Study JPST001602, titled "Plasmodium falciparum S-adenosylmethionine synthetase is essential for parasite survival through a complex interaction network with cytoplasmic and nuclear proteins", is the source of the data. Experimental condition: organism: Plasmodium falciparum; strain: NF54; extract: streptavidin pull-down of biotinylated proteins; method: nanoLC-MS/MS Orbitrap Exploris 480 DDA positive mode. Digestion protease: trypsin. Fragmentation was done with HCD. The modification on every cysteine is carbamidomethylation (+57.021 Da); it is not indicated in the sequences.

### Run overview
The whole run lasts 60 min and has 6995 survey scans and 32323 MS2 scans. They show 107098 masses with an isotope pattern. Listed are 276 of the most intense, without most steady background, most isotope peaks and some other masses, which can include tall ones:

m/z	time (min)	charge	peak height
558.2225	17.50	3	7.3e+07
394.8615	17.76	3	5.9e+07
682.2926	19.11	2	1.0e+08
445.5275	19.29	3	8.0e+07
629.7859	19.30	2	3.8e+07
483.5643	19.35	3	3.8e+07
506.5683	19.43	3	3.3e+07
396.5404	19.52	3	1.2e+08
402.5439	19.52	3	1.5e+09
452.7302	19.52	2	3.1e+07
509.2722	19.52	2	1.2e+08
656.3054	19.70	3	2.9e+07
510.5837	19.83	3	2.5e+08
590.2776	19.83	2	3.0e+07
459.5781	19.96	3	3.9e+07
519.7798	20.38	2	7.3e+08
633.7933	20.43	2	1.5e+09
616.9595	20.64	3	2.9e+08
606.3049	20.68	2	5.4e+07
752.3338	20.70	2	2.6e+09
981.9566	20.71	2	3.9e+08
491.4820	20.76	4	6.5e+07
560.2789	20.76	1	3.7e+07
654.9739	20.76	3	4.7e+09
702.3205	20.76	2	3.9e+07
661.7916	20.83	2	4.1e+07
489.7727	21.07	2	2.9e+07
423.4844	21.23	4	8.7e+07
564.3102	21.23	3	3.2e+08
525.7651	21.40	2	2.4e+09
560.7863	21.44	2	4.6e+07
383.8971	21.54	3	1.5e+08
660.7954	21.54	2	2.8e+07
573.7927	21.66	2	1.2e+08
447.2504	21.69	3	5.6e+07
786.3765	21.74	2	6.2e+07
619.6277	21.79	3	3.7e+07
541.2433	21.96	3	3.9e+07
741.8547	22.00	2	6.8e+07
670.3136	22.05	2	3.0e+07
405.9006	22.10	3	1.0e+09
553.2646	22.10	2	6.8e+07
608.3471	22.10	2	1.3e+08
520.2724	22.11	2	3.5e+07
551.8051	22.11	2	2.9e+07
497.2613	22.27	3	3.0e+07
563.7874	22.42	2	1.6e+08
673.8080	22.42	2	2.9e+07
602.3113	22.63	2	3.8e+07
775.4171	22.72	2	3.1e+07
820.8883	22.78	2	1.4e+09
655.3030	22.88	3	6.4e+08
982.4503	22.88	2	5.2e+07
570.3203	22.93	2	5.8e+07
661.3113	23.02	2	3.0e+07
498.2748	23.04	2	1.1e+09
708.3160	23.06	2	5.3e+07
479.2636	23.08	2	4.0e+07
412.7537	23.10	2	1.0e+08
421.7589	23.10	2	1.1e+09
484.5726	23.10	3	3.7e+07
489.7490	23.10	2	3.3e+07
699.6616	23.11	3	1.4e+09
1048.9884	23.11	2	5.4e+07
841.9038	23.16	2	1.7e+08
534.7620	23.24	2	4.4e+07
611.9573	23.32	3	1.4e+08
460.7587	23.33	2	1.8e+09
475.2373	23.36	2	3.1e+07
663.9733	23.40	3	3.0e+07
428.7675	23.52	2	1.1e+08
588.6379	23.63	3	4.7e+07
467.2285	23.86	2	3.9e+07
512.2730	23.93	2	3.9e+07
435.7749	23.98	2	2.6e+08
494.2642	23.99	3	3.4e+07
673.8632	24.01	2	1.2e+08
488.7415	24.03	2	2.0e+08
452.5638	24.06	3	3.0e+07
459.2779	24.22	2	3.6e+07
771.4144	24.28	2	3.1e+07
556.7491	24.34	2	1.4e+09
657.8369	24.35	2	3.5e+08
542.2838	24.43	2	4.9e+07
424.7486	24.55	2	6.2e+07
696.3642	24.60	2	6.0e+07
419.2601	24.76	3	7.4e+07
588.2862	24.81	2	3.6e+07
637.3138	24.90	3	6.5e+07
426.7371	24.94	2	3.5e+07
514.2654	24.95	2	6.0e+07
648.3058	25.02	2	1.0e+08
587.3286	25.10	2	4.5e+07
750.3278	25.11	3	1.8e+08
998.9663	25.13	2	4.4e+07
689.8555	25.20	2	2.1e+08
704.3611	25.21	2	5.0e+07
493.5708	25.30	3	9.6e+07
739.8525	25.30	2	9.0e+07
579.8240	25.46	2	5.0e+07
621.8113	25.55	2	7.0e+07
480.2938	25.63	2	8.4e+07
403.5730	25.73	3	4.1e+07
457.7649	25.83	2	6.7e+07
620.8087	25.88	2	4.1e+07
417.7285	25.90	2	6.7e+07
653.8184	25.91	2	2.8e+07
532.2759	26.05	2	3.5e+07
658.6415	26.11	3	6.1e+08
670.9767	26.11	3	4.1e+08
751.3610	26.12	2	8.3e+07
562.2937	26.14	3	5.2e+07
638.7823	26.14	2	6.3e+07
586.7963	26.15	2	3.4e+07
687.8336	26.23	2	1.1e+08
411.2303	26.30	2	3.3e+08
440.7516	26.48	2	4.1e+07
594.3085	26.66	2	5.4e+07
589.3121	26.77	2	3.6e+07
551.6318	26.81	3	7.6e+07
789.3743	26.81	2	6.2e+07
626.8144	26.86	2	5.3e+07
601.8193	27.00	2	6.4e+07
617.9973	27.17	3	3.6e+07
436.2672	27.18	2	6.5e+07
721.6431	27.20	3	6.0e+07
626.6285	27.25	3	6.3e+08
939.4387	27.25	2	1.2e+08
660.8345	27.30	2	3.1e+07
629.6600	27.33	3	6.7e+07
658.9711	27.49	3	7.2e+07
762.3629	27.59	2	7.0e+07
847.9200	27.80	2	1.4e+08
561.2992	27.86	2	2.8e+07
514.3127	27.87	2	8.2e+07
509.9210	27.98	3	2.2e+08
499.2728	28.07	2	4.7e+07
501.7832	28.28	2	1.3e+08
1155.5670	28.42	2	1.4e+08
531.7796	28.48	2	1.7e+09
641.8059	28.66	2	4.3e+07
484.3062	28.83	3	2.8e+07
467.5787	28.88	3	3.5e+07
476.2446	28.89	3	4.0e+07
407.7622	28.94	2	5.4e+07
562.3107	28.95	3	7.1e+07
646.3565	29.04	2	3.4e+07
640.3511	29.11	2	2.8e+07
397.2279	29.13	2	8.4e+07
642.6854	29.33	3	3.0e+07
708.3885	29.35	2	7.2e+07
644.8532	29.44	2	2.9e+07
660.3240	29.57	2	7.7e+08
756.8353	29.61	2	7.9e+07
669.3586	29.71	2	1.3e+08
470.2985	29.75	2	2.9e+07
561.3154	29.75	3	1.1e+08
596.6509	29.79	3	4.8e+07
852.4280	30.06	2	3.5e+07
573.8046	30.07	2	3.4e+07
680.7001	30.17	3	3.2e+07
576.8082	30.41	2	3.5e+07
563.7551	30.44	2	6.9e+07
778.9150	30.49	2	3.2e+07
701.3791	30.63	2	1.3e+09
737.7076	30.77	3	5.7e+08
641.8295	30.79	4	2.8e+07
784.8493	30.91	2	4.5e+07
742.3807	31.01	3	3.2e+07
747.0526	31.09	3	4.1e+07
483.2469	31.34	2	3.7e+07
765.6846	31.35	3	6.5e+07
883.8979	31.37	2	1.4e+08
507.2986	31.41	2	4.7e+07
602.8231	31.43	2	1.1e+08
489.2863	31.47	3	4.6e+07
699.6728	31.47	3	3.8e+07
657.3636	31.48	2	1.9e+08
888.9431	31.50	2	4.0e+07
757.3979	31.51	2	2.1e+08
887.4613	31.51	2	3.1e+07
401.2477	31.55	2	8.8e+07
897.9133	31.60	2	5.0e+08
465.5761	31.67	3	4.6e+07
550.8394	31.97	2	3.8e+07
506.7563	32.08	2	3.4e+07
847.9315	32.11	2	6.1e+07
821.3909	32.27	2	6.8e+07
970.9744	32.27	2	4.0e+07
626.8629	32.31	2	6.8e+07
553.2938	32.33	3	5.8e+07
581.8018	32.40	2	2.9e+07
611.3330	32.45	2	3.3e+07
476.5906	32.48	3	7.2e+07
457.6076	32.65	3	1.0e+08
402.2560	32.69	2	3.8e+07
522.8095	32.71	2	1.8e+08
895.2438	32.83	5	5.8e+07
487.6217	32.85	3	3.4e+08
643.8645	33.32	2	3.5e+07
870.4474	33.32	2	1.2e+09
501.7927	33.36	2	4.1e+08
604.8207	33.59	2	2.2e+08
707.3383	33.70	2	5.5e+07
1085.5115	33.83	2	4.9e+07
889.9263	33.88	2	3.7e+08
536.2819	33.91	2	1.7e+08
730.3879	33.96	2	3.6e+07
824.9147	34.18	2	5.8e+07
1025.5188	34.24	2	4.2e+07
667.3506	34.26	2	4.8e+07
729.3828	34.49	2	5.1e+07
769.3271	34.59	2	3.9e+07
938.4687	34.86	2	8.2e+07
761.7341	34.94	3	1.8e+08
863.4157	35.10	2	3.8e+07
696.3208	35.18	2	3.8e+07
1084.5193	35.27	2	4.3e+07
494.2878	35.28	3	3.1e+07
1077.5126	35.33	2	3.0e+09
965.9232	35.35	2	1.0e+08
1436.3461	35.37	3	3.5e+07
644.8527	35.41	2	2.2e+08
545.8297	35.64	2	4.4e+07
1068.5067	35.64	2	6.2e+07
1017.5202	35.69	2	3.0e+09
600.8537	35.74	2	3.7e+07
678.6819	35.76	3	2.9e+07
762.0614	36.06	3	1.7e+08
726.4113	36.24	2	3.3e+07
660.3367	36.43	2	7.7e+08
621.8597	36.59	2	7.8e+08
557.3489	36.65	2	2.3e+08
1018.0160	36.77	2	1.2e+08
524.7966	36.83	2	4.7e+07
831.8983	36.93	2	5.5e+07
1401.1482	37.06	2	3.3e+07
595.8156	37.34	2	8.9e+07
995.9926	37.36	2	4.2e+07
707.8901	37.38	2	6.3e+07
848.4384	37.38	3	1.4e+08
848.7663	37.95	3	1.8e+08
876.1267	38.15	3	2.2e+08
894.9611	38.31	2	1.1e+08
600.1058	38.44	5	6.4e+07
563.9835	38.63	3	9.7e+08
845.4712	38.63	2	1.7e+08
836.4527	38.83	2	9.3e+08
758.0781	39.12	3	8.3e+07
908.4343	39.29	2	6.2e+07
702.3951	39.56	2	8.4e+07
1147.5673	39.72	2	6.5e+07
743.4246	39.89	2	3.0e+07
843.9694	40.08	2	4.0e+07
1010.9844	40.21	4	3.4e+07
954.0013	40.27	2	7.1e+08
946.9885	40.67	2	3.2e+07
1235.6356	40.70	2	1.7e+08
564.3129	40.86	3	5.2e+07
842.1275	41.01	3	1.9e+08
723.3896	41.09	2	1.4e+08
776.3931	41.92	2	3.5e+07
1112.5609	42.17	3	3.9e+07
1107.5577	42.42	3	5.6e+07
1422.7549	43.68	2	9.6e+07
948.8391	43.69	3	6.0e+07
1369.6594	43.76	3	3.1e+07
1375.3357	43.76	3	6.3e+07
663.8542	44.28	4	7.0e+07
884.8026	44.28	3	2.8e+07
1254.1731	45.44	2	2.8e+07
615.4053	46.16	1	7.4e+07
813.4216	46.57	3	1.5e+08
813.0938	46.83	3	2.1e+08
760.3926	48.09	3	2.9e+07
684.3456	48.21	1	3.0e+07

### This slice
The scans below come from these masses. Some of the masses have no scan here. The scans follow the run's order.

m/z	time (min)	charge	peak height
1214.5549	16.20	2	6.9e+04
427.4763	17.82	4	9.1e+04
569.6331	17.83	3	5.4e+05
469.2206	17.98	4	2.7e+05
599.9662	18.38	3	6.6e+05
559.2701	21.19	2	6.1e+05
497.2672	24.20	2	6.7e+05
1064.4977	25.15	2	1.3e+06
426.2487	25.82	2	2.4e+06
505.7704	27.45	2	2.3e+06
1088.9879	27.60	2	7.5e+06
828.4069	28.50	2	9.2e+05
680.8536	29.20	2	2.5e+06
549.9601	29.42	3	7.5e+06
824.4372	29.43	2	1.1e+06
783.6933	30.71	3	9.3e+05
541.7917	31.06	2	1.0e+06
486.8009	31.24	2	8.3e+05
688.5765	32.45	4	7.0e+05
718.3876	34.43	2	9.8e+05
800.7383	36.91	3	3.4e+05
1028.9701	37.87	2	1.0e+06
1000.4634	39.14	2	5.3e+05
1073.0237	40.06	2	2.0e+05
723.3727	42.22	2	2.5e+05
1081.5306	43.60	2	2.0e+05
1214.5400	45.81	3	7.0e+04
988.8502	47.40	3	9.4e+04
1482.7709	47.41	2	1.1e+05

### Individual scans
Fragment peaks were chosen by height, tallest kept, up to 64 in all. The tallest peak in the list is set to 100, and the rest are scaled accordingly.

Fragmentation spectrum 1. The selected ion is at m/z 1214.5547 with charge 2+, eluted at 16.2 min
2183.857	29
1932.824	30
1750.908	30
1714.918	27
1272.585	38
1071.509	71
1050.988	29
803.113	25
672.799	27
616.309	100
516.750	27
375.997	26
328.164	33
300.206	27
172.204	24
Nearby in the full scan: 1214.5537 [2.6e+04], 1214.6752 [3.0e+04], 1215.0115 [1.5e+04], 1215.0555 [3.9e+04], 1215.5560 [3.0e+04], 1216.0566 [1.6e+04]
Assignments: y5 = 616.31 | y9 = 1071.51 | y11 = 1272.59 | y20(2+) = 1050.99 | b3 = 328.16
Candidates:
1. VNNPASGEQGTTNSPTEQPDQTR	60%

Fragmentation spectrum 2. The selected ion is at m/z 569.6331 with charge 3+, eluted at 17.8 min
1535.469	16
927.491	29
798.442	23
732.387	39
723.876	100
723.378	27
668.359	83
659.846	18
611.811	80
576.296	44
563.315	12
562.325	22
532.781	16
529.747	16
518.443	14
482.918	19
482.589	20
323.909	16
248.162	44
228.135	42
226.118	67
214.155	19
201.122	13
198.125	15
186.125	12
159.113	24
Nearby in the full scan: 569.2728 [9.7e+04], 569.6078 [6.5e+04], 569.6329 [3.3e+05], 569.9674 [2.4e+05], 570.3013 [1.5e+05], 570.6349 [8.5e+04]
Assignments: y2 = 248.16 | y5 = 562.33 | y7 = 798.44 | y8 = 927.49 | y9(2+) = 532.78 | y10(2+) = 576.30 | y11(2+) = 611.81 | y12(2+) = 668.36 | y13(2+) = 732.39 | y12-17(2+) = 659.85 | y13-18(2+) = 723.38 | y13-17(2+) = 723.88 | b3-18 = 226.12 | internal-VQ = 228.14
Candidates:
1. GSVQIASHEHVSNITK	99%

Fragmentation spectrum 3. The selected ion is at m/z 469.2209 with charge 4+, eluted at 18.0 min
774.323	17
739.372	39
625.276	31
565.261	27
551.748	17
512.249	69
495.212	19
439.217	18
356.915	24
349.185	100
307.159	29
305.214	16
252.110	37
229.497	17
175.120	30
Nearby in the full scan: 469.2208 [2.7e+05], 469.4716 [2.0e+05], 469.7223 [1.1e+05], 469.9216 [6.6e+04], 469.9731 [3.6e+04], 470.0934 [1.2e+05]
Assignments: y1 = 175.12 | y3 = 349.19 | y4 = 512.25 | y6 = 739.37 | b10(2+) = 625.28 | y9-17(2+) = 551.75 | internal-NH = 252.11
Candidates:
1. FNHELNENHNIYSSR	90%

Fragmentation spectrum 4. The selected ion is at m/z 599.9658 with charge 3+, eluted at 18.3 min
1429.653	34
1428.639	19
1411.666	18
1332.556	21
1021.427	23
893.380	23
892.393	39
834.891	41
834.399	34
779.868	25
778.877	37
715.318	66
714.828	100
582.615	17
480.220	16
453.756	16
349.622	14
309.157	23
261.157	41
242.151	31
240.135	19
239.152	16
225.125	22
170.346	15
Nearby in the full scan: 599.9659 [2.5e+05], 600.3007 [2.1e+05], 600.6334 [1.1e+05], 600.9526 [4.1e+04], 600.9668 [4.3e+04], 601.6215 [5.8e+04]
Assignments: y2 = 261.16 | y7 = 892.39 | y8 = 1021.43 | y12 = 1428.64 | y12(2+) = 714.83 | y13(2+) = 778.88 | b2 = 242.15 | b8(2+) = 453.76 | y14-17(2+) = 834.40 | b2-17 = 225.13 | internal-PPN = 309.16
Candidates:
1. IQKPPNVEDDQCINK	90%

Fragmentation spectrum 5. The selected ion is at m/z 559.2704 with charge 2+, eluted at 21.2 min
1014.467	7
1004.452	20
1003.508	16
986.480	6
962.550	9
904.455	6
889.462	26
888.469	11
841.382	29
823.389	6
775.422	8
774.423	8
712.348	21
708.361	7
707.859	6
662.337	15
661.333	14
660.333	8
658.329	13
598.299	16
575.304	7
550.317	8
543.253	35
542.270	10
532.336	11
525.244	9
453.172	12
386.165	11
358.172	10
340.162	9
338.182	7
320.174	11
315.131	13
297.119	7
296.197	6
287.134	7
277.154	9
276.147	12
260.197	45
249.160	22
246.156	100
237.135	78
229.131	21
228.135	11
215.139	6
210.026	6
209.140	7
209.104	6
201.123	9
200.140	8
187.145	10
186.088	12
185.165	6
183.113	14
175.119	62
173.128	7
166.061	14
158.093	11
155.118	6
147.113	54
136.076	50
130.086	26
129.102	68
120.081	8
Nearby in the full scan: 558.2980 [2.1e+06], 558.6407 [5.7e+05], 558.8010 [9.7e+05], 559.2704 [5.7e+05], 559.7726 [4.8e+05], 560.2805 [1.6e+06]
Assignments: y1 = 175.12 | y2 = 338.18 | y4 = 598.30 | y5 = 712.35 | y6 = 841.38 | y7 = 1004.45 | b2 = 277.15 | y1-17 = 158.09 | y2-18 = 320.17 | a2 = 249.16 | Y immonium = 136.08
Candidates:
1. IYENPYYR	99%

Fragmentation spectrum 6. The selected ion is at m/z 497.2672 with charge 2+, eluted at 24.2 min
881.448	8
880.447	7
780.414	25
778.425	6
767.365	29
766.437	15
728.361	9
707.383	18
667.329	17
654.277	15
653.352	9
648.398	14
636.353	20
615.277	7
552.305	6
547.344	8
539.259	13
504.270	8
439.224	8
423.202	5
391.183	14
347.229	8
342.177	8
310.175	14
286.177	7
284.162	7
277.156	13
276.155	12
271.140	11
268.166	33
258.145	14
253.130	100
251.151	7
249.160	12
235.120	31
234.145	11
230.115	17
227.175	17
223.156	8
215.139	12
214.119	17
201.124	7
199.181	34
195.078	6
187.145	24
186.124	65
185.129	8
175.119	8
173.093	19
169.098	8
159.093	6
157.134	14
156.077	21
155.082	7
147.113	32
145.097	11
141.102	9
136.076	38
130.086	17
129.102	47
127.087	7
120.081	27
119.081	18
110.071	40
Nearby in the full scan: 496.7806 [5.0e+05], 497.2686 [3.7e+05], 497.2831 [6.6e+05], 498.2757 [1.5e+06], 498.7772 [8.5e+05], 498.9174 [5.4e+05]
Assignments: y1 = 147.11 | y2 = 276.16 | y3 = 391.18 | y4 = 504.27 | y5 = 667.33 | y6 = 780.41 | b2 = 214.12 | y1-18 = 129.10 | y1-17 = 130.09 | y2-18 = 258.15 | b3-17 = 310.18 | a2 = 186.12 | Y immonium = 136.08
Candidates:
1. NVLYIDEK	99%

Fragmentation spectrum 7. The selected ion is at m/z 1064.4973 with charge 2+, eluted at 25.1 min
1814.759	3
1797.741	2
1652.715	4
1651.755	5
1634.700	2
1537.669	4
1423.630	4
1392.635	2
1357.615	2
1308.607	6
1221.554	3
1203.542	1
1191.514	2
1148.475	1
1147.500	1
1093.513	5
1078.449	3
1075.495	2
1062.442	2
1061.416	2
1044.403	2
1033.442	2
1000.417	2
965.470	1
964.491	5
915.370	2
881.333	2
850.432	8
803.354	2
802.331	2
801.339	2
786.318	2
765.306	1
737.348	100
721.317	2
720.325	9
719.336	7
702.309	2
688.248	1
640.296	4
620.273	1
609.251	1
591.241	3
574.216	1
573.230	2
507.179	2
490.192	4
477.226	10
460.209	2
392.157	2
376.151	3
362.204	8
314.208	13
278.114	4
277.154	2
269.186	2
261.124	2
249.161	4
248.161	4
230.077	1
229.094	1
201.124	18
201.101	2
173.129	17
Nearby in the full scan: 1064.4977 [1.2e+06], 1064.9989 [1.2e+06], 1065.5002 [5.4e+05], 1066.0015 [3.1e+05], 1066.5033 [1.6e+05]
Assignments: y2 = 248.16 | y3 = 362.20 | y4 = 477.23 | y5 = 640.30 | y6 = 737.35 | y7 = 850.43 | y8 = 964.49 | y9 = 1093.51 | y10 = 1221.55 | y11 = 1308.61 | y12 = 1423.63 | y13 = 1537.67 | y15 = 1814.76 | b2 = 201.12 | b3 = 314.21 | b14 = 1651.76 | y4-17 = 460.21 | y6-18 = 719.34 | y6-17 = 720.33 | y9-18 = 1075.50 | y10-18 = 1203.54 | y14-17 = 1634.70 | y15-17 = 1797.74 | b7-17 = 803.35 | b10-17 = 1147.50 | a2 = 173.13 | internal-NN = 229.09 | internal-ND = 230.08 | internal-IY-28 = 249.16 | internal-PY = 261.12 | internal-IY = 277.15 | internal-YN = 278.11 | internal-PYD = 376.15 | internal-YNN = 392.16 | internal-PYDN = 490.19 | internal-PYDNT = 591.24
Candidates:
1. SIIYNNDSQENIPYDNTK	99%

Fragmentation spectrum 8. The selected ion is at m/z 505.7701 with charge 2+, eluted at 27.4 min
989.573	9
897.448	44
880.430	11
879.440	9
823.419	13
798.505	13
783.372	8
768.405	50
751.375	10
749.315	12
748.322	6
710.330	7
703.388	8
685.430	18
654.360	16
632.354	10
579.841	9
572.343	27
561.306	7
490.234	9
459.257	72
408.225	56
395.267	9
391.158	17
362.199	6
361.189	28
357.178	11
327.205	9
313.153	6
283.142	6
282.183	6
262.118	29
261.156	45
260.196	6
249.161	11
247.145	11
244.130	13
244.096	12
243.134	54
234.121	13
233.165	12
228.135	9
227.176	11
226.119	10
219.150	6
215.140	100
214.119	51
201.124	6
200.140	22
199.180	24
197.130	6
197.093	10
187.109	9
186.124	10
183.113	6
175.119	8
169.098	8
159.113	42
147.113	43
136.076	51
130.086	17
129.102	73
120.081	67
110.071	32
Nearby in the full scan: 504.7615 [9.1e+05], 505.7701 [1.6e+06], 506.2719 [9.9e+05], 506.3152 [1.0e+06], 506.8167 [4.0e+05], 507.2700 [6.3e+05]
Assignments: y1 = 147.11 | y2 = 261.16 | y3 = 408.23 | y5 = 654.36 | y6 = 768.41 | y7 = 897.45 | b2 = 243.13 | b3 = 357.18 | y1-18 = 129.10 | y1-17 = 130.09 | y2-17 = 244.13 | y6-17 = 751.38 | y7-18 = 879.44 | y7-17 = 880.43 | a2 = 215.14 | internal-FV-28 = 219.15 | internal-FV = 247.15 | internal-NF = 262.12 | internal-NFV = 361.19 | internal-ENFV = 490.23 | F immonium = 120.08
Candidates:
1. IENFVFNK	99%
Apparently also in the isolation window: VNIIIPNTK (2+), giving b2 = 214.12 | b3 = 327.21 | y4 = 459.26 | y5 = 572.34 | y6 = 685.43 | y7 = 798.51

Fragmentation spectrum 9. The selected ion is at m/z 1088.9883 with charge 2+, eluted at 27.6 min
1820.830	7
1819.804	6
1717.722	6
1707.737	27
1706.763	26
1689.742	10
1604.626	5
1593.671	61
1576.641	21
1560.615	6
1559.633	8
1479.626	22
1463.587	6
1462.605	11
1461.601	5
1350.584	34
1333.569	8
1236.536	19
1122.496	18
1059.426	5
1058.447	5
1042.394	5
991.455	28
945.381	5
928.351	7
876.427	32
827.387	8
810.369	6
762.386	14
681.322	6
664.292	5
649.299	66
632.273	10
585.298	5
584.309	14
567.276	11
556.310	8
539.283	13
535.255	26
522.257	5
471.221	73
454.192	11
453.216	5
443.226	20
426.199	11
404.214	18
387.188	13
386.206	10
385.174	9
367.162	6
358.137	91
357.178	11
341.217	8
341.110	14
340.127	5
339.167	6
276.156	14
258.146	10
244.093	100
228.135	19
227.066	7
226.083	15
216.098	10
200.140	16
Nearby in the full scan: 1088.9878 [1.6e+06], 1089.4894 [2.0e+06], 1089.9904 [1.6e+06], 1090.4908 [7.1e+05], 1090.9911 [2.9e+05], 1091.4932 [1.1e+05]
Assignments: y2 = 276.16 | y3 = 404.21 | y4 = 535.26 | y5 = 649.30 | y6 = 762.39 | y7 = 876.43 | y8 = 991.46 | y9 = 1122.50 | y10 = 1236.54 | y11 = 1350.58 | y12 = 1479.63 | y13 = 1593.67 | y14 = 1706.76 | b2 = 244.09 | b3 = 358.14 | b4 = 471.22 | b5 = 584.31 | b7 = 827.39 | y2-18 = 258.15 | y3-18 = 386.21 | y3-17 = 387.19 | y5-17 = 632.27 | y12-17 = 1462.61 | y13-17 = 1576.64 | b2-18 = 226.08 | b2-17 = 227.07 | b3-18 = 340.13 | b3-17 = 341.11 | b4-17 = 454.19 | b5-17 = 567.28 | b6-17 = 681.32 | b7-17 = 810.37 | a2 = 216.10 | a4 = 443.23 | a5 = 556.31 | internal-NL-28 = 200.14 | internal-NL = 228.14 | internal-ENL-18 = 339.17 | internal-NLL = 341.22 | internal-ENL = 357.18
Candidates:
1. NENLLNENNMDNINMQEK	99%

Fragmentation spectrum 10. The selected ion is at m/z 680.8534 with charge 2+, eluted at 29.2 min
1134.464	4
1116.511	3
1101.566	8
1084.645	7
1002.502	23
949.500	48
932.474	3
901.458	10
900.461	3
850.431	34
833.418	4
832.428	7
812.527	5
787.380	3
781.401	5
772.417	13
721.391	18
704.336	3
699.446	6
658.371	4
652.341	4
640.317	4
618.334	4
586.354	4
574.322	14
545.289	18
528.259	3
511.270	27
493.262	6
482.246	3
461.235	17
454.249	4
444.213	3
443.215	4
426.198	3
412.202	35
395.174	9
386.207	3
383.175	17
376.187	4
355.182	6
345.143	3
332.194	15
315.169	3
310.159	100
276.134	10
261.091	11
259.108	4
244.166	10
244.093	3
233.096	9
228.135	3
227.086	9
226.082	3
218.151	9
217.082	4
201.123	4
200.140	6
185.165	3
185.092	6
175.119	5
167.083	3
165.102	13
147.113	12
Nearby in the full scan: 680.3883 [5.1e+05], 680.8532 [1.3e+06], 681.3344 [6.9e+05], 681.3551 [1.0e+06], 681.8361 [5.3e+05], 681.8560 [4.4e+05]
Assignments: y1 = 147.11 | y2 = 218.15 | y3 = 332.19 | y4 = 461.24 | y5 = 574.32 | y6 = 721.39 | y7 = 850.43 | y8 = 949.50 | y9(2+) = 652.34 | b2 = 412.20 | b3 = 511.27 | b4 = 640.32 | b5 = 787.38 | b6 = 900.46 | y2-18 = 200.14 | y2-17 = 201.12 | y3-17 = 315.17 | y4-17 = 444.21 | y7-18 = 832.43 | y8-17 = 932.47 | b2-17 = 395.17 | b3-18 = 493.26 | internal-EN-18 = 226.08 | internal-EN = 244.09 | internal-VEF = 376.19 | internal-K[Biotin]V = 454.25
Candidates:
1. GK[Biotin]VEFIENAK	90%

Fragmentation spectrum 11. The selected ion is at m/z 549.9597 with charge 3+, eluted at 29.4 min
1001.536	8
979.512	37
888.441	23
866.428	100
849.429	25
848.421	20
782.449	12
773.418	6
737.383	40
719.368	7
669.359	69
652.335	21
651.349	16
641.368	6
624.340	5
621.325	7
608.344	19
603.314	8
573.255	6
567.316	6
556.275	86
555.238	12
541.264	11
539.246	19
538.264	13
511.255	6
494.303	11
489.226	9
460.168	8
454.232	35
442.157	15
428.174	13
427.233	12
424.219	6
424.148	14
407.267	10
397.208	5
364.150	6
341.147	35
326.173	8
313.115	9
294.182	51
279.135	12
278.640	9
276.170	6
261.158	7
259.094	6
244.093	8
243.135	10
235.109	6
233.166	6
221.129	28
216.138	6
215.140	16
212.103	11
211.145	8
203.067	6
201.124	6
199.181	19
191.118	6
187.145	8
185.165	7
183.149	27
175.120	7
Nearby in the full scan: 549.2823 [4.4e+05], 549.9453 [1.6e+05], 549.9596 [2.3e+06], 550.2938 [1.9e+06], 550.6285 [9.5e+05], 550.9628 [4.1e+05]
Assignments: y2 = 294.18 | y3 = 407.27 | y4 = 494.30 | y5 = 608.34 | y6 = 737.38 | y7 = 866.43 | y8 = 979.51 | b2 = 216.14 | b4 = 427.23 | b5 = 556.28 | b5(2+) = 278.64 | b6 = 669.36 | b7 = 782.45 | y2-18 = 276.17 | y6-18 = 719.37 | y7-18 = 848.42 | b5-18 = 538.26 | b5-17 = 539.25 | b6-18 = 651.35 | b6-17 = 652.34 | b6-18(2+) = 326.17 | a6 = 641.37 | internal-SI = 201.12 | internal-PN = 212.10 | internal-EL-28 = 215.14 | internal-EL = 243.14 | internal-NE = 244.09 | internal-EE = 259.09 | internal-PNE = 341.15 | internal-PNEL = 454.23 | internal-EENS = 460.17 | internal-PNELI = 567.32
Candidates:
1. KSPNELIEENSIFK	99%

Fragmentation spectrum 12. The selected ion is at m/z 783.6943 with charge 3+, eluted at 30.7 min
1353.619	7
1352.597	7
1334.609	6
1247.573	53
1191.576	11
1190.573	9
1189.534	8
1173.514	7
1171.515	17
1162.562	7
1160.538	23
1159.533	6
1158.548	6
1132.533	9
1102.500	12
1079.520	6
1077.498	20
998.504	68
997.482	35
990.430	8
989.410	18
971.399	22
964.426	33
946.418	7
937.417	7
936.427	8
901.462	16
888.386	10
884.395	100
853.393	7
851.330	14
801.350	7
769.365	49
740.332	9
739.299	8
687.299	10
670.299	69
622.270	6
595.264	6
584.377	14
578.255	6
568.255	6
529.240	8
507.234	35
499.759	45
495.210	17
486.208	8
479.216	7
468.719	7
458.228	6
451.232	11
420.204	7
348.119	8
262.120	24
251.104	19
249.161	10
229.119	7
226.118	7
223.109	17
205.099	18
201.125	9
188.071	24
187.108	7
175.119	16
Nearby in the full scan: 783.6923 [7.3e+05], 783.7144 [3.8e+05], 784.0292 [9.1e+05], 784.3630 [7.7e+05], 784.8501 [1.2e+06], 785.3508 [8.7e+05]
Assignments: y1 = 175.12 | y3 = 420.20 | y4 = 507.23 | y5 = 670.30 | y6 = 769.37 | y7 = 884.40 | y8 = 997.48 | y9 = 1160.54 | y10 = 1247.57 | y16(2+) = 946.42 | b4 = 458.23 | b6 = 687.30 | b8 = 888.39 | b9 = 989.41 | b9(2+) = 495.21 | b10 = 1102.50 | b11 = 1189.53 | b11(2+) = 595.26 | b12 = 1352.60 | y16-18(2+) = 937.42 | b2-18 = 226.12 | b9-18 = 971.40 | b9-18(2+) = 486.21 | b11-18 = 1171.52 | b12-18 = 1334.61 | internal-IS = 201.13 | internal-ID = 229.12 | internal-SYID = 479.22
Candidates:
1. DKDVNDSNTISYIDVYSMNR	99%
Apparently also in the isolation window: YSAYHDNIILCPPCNVGNIK (3+), giving b2 = 251.10 | b7 = 851.33 | y8 = 901.46 | y9 = 998.50 | b9 = 1077.50

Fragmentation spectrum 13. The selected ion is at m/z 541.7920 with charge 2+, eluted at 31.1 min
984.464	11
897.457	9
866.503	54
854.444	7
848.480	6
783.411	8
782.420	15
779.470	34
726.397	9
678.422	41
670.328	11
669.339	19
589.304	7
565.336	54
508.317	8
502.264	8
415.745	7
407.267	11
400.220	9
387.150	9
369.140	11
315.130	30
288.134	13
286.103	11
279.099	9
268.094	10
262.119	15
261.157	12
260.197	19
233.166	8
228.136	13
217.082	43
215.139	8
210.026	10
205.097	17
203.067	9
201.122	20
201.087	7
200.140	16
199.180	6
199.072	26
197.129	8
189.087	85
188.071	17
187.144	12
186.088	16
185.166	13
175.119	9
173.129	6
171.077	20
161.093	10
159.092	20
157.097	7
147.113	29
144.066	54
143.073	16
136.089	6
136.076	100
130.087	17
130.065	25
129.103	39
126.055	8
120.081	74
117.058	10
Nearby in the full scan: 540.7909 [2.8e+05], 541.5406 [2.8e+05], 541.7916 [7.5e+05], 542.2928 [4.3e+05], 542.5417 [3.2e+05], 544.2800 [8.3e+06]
Assignments: y1 = 147.11 | y2 = 260.20 | y3 = 407.27 | y4 = 508.32 | y5 = 565.34 | y6 = 678.42 | y7 = 779.47 | y8 = 866.50 | b2 = 217.08 | y1-18 = 129.10 | y1-17 = 130.09 | b2-18 = 199.07 | b3-18 = 286.10 | b4-18 = 387.15 | a2 = 189.09 | internal-TL-28 = 187.14 | internal-TL-18 = 197.13 | internal-TL = 215.14 | F immonium = 120.08
Candidates:
1. DTSTLGTFLK	99%

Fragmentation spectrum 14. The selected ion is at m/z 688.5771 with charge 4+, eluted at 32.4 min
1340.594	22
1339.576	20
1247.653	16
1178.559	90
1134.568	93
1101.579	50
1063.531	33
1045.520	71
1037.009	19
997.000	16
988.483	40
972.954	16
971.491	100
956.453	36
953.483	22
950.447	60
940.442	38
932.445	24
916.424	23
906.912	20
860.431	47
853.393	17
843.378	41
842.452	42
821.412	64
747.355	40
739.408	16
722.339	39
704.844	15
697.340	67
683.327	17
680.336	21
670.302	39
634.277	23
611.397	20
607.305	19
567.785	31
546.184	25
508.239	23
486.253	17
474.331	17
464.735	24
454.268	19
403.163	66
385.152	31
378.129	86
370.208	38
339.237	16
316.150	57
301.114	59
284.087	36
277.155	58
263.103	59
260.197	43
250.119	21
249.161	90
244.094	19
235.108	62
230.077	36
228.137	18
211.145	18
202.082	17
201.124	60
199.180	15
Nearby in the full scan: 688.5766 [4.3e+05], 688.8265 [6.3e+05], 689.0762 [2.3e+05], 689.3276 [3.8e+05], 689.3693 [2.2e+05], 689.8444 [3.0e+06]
Assignments: y2 = 260.20 | y4 = 474.33 | y5 = 611.40 | y7 = 842.45 | y8 = 971.49 | y8(2+) = 486.25 | y9 = 1134.57 | y9(2+) = 567.79 | y10 = 1247.65 | y12(3+) = 508.24 | y15(2+) = 940.44 | y17(2+) = 1045.52 | y17(3+) = 697.34 | b3 = 301.11 | y8-18 = 953.48 | y16-17(2+) = 988.48 | y17-17(2+) = 1037.01 | b3-17 = 284.09 | b5-17 = 546.18 | internal-PLK = 339.24 | internal-DFD = 378.13 | internal-PLKD = 454.27
Candidates:
1. ANDFDVPLKDNDCIYECAHTILK	99%

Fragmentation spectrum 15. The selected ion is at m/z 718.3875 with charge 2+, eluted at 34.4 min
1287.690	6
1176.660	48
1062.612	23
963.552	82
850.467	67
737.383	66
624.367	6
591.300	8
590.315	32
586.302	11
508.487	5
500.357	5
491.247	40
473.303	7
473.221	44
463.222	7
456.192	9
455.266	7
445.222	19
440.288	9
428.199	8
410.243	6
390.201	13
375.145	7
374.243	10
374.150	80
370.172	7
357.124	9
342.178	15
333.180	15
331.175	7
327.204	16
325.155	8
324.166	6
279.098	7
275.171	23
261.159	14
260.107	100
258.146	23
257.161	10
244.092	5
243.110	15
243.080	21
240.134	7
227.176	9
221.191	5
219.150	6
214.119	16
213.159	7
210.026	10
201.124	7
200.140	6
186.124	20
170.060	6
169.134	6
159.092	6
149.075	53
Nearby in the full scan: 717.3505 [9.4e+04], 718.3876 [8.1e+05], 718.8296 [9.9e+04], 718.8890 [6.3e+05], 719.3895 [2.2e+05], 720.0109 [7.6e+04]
Assignments: y2 = 275.17 | y3 = 390.20 | y4 = 491.25 | y5 = 590.32 | y6 = 737.38 | y7 = 850.47 | y8 = 963.55 | y9 = 1062.61 | y10 = 1176.66 | b2 = 260.11 | b3 = 374.15 | b4 = 473.22 | b5 = 586.30 | y2-18 = 257.16 | y2-17 = 258.15 | y11-17 = 1287.69 | b2-17 = 243.08 | b3-17 = 357.12 | b4-17 = 456.19 | a4 = 445.22 | internal-NV-28 = 186.12 | internal-VT = 201.12 | internal-VI = 213.16 | internal-NV = 214.12 | internal-II = 227.18 | internal-QN = 243.11 | internal-DQ = 244.09 | internal-IF = 261.16 | internal-NVI = 327.20 | internal-QNV = 342.18 | internal-IIF = 374.24 | internal-NVII = 440.29 | internal-QNVI = 455.27 | internal-FVTD = 463.22
Candidates:
1. MQNVIIFVTDQK	99%

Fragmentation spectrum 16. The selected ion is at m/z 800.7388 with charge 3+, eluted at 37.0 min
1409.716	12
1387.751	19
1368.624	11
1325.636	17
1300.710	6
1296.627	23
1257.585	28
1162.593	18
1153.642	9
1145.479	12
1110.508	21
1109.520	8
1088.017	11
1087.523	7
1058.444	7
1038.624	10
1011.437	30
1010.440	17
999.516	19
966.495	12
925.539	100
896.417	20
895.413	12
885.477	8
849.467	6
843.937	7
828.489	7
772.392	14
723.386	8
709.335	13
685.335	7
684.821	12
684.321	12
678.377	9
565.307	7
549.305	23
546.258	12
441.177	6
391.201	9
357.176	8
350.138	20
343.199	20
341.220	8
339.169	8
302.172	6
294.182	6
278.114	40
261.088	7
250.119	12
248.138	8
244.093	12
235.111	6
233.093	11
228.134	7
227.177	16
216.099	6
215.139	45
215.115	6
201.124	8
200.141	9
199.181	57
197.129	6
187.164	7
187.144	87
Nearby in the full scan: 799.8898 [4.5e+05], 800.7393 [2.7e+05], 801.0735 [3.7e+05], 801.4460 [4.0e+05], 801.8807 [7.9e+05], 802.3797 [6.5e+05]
Assignments: y6 = 723.39 | y11 = 1296.63 | y12 = 1409.72 | y18(2+) = 1087.52 | b2 = 227.18 | b3 = 341.22 | a2 = 199.18 | y18(2+) 13C = 1088.02
Candidates:
1. LINEMNYLISQDKDGLFMQK	90%
Apparently also in the isolation window: TIQFVDWCPTGFK (2+), giving b2 = 215.14 | y2 = 294.18 | b3 = 343.20 | y5 = 549.31 | y6 = 709.34 | y7 = 895.41 | y8 = 1010.44 | y9 = 1109.52

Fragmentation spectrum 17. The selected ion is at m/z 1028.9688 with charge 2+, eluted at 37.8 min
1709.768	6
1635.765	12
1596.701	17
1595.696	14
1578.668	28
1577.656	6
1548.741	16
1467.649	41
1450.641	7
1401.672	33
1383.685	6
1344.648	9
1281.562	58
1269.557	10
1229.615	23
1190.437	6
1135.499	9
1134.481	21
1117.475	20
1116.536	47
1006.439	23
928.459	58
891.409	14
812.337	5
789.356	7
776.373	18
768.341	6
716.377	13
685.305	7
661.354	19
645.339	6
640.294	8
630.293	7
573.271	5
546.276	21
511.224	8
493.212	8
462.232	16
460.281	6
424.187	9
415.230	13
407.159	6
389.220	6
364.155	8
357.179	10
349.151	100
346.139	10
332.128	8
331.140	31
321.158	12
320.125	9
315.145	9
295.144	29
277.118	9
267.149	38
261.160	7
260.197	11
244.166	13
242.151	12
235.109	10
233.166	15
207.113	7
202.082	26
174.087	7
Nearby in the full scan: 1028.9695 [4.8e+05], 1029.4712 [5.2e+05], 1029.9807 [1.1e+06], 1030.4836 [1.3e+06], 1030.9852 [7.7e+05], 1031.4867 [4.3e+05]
Assignments: y2 = 260.20 | y4 = 460.28 | y6 = 661.35 | y8 = 891.41 | y9 = 1006.44 | y10 = 1134.48 | y12 = 1467.65 | y13 = 1595.70 | b2 = 202.08 | b3 = 349.15 | b4 = 462.23 | b6 = 776.37 | b10 = 1281.56 | y10-17 = 1117.48 | y13-17 = 1578.67 | y13-18(2+) = 789.36 | b3-18 = 331.14 | b3-17 = 332.13 | b5-17 = 573.27 | a2 = 174.09 | a3 = 321.16 | internal-SF-28 = 207.11 | internal-FI-28 = 233.17 | internal-SF = 235.11 | internal-IQ = 242.15 | internal-FI = 261.16 | internal-QW = 315.15 | internal-FIQ = 389.22 | y13 13C = 1596.70
Candidates:
1. NSFIQWFQDDDSNAELK	99%

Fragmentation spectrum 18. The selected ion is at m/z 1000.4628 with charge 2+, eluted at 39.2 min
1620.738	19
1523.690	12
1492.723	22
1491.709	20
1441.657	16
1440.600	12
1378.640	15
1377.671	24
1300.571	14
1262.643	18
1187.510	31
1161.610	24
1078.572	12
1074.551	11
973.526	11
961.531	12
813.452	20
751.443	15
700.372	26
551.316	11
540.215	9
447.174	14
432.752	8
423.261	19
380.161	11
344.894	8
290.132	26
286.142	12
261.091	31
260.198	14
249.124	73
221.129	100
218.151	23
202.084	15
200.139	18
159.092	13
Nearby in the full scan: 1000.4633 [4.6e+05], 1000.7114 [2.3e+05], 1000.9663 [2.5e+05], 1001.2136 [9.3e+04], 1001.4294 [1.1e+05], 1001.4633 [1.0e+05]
Assignments: y2 = 260.20 | y3 = 423.26 | y5 = 700.37 | y6 = 813.45 | y8 = 1074.55 | y9 = 1161.61 | y10 = 1262.64 | y11 = 1377.67 | y12 = 1491.71 | y13 = 1620.74 | b2 = 249.12 | b3 = 380.16 | b11 = 1300.57 | a2 = 221.13 | internal-SN = 202.08 | internal-ME = 261.09 | y12 13C = 1492.72
Candidates:
1. TFMENDTSNFLNYYLK	99%

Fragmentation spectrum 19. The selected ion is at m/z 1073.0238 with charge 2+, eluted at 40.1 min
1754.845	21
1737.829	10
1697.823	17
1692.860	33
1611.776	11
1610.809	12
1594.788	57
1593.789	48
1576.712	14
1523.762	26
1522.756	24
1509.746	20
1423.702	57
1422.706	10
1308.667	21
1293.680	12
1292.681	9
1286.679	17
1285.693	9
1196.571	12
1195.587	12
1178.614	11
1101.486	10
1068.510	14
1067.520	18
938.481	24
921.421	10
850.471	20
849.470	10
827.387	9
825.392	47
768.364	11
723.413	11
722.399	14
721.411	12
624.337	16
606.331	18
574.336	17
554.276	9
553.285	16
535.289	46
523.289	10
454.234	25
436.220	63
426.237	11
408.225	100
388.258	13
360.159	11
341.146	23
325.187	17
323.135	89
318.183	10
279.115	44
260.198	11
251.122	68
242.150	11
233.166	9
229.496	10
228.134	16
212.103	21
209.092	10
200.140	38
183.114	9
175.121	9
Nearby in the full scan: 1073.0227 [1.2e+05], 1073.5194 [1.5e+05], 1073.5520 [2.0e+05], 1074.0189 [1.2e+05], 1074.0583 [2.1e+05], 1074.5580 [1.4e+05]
Assignments: y2 = 260.20 | y3 = 388.26 | y4 = 574.34 | y5 = 721.41 | y6 = 849.47 | y10 = 1292.68 | b2 = 279.12 | a2 = 251.12 | y10 13C = 1293.68
Candidates:
1. MFIGSTSEDNTLQFWQLK	90%

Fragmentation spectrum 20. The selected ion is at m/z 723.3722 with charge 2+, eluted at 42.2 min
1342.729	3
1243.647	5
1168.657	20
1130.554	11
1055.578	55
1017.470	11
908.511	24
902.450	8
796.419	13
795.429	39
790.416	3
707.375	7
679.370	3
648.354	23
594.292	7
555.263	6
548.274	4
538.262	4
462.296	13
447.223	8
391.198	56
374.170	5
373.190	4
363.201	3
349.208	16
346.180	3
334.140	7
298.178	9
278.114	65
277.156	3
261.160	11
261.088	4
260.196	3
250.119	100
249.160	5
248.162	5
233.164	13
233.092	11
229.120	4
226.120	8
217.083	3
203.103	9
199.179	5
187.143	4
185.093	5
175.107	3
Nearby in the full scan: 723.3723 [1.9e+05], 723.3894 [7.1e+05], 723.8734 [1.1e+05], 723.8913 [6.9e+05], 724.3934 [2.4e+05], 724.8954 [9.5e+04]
Assignments: y4 = 555.26 | y7 = 902.45 | y8 = 1017.47 | y9 = 1130.55 | y10 = 1243.65 | b2 = 203.10 | b2-18 = 185.09 | b3-18 = 298.18 | a2 = 175.11
Candidates:
1. TTILDSFINMYK	90%
Apparently also in the isolation window: NYIFIFGEITTK (2+), giving y2 = 248.16 | b2 = 278.11 | y3 = 349.21 | b3 = 391.20 | y4 = 462.30 | y7 = 795.43 | y8 = 908.51 | y9 = 1055.58

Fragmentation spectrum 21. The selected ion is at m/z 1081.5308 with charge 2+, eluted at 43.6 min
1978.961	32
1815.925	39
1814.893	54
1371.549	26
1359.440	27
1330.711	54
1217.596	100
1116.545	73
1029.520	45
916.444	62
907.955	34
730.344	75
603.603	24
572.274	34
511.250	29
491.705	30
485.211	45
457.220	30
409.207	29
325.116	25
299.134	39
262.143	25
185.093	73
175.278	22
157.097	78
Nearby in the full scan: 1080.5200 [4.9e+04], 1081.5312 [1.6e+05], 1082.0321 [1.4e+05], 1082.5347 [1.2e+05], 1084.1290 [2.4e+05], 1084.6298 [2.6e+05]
Assignments: y2 = 262.14 | y3 = 409.21 | y4 = 572.27 | y6 = 730.34 | y8 = 916.44 | y9 = 1029.52 | y10 = 1116.55 | y11 = 1217.60 | y12 = 1330.71 | y16 = 1814.89 | y16(2+) = 907.96 | b2 = 185.09 | a2 = 157.10 | internal-PSN = 299.13
Candidates:
1. SPYPSNWLTSLSVSAYFDK	99%

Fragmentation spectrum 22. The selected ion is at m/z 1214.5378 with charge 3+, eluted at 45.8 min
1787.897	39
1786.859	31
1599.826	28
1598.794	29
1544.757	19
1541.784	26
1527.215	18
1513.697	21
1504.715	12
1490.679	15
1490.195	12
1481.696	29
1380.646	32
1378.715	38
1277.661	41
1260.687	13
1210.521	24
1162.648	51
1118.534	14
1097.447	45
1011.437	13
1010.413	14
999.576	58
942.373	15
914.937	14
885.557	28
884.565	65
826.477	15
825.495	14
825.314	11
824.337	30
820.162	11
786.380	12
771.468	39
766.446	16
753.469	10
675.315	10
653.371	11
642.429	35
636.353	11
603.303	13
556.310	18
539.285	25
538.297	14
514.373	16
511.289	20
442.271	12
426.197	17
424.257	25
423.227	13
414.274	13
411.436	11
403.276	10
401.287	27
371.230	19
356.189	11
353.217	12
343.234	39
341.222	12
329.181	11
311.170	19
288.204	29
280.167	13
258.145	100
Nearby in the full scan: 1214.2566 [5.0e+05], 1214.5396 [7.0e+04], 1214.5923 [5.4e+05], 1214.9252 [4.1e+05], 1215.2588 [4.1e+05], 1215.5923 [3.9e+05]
Assignments: y7 = 824.34 | y8 = 1010.41 | y9 = 1097.45 | y10 = 1210.52 | y12 = 1380.65 | y13 = 1481.70 | y16(2+) = 914.94 | y28(2+) = 1490.20 | b19-17(2+) = 942.37
Candidates:
1. DSCQGDSGGPHVTEVEGTSFLTGIISWGEECAMK	60%

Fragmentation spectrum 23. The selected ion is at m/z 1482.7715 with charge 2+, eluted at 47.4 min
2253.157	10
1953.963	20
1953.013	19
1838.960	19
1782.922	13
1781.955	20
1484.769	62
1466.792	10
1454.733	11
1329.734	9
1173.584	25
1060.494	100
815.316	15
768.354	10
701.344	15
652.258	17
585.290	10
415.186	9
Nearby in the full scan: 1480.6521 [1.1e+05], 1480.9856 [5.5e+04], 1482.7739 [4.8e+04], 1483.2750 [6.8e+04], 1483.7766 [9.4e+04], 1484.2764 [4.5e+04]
Assignments: y5 = 701.34 | y8 = 1060.49 | y9 = 1173.58 | y12 = 1484.77 | y15 = 1781.96 | y16 = 1838.96 | y17 = 1953.01 | internal-LDAD = 415.19 | internal-PFDYE = 652.26
Candidates:
1. GASVGILDADINGPSLPTLLPFDYEYVK	90%

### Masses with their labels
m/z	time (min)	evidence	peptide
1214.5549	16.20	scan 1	VNNPASGEQGTTNSPTEQPDQTR (uncertain)
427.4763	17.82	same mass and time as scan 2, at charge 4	GSVQIASHEHVSNITK
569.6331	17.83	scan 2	GSVQIASHEHVSNITK
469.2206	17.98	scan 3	FNHELNENHNIYSSR
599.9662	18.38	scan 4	IQKPPNVEDDQCINK
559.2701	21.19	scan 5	IYENPYYR
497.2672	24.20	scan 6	NVLYIDEK
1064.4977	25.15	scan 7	SIIYNNDSQENIPYDNTK
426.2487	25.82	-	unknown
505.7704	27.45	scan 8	IENFVFNK
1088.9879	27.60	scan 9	NENLLNENNMDNINMQEK
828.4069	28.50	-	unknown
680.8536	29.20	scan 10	GK[Biotin]VEFIENAK
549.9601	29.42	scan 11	KSPNELIEENSIFK
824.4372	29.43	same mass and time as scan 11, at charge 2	KSPNELIEENSIFK
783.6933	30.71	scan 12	DKDVNDSNTISYIDVYSMNR
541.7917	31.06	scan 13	DTSTLGTFLK
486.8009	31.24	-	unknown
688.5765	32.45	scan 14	ANDFDVPLKDNDCIYECAHTILK
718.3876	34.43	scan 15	MQNVIIFVTDQK
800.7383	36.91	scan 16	LINEMNYLISQDKDGLFMQK
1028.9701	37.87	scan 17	NSFIQWFQDDDSNAELK
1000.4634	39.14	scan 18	TFMENDTSNFLNYYLK
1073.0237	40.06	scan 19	MFIGSTSEDNTLQFWQLK
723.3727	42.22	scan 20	TTILDSFINMYK
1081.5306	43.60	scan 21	SPYPSNWLTSLSVSAYFDK
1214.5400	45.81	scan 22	DSCQGDSGGPHVTEVEGTSFLTGIISWGEECAMK (uncertain)
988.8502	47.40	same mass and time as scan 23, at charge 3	GASVGILDADINGPSLPTLLPFDYEYVK
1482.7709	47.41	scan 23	GASVGILDADINGPSLPTLLPFDYEYVK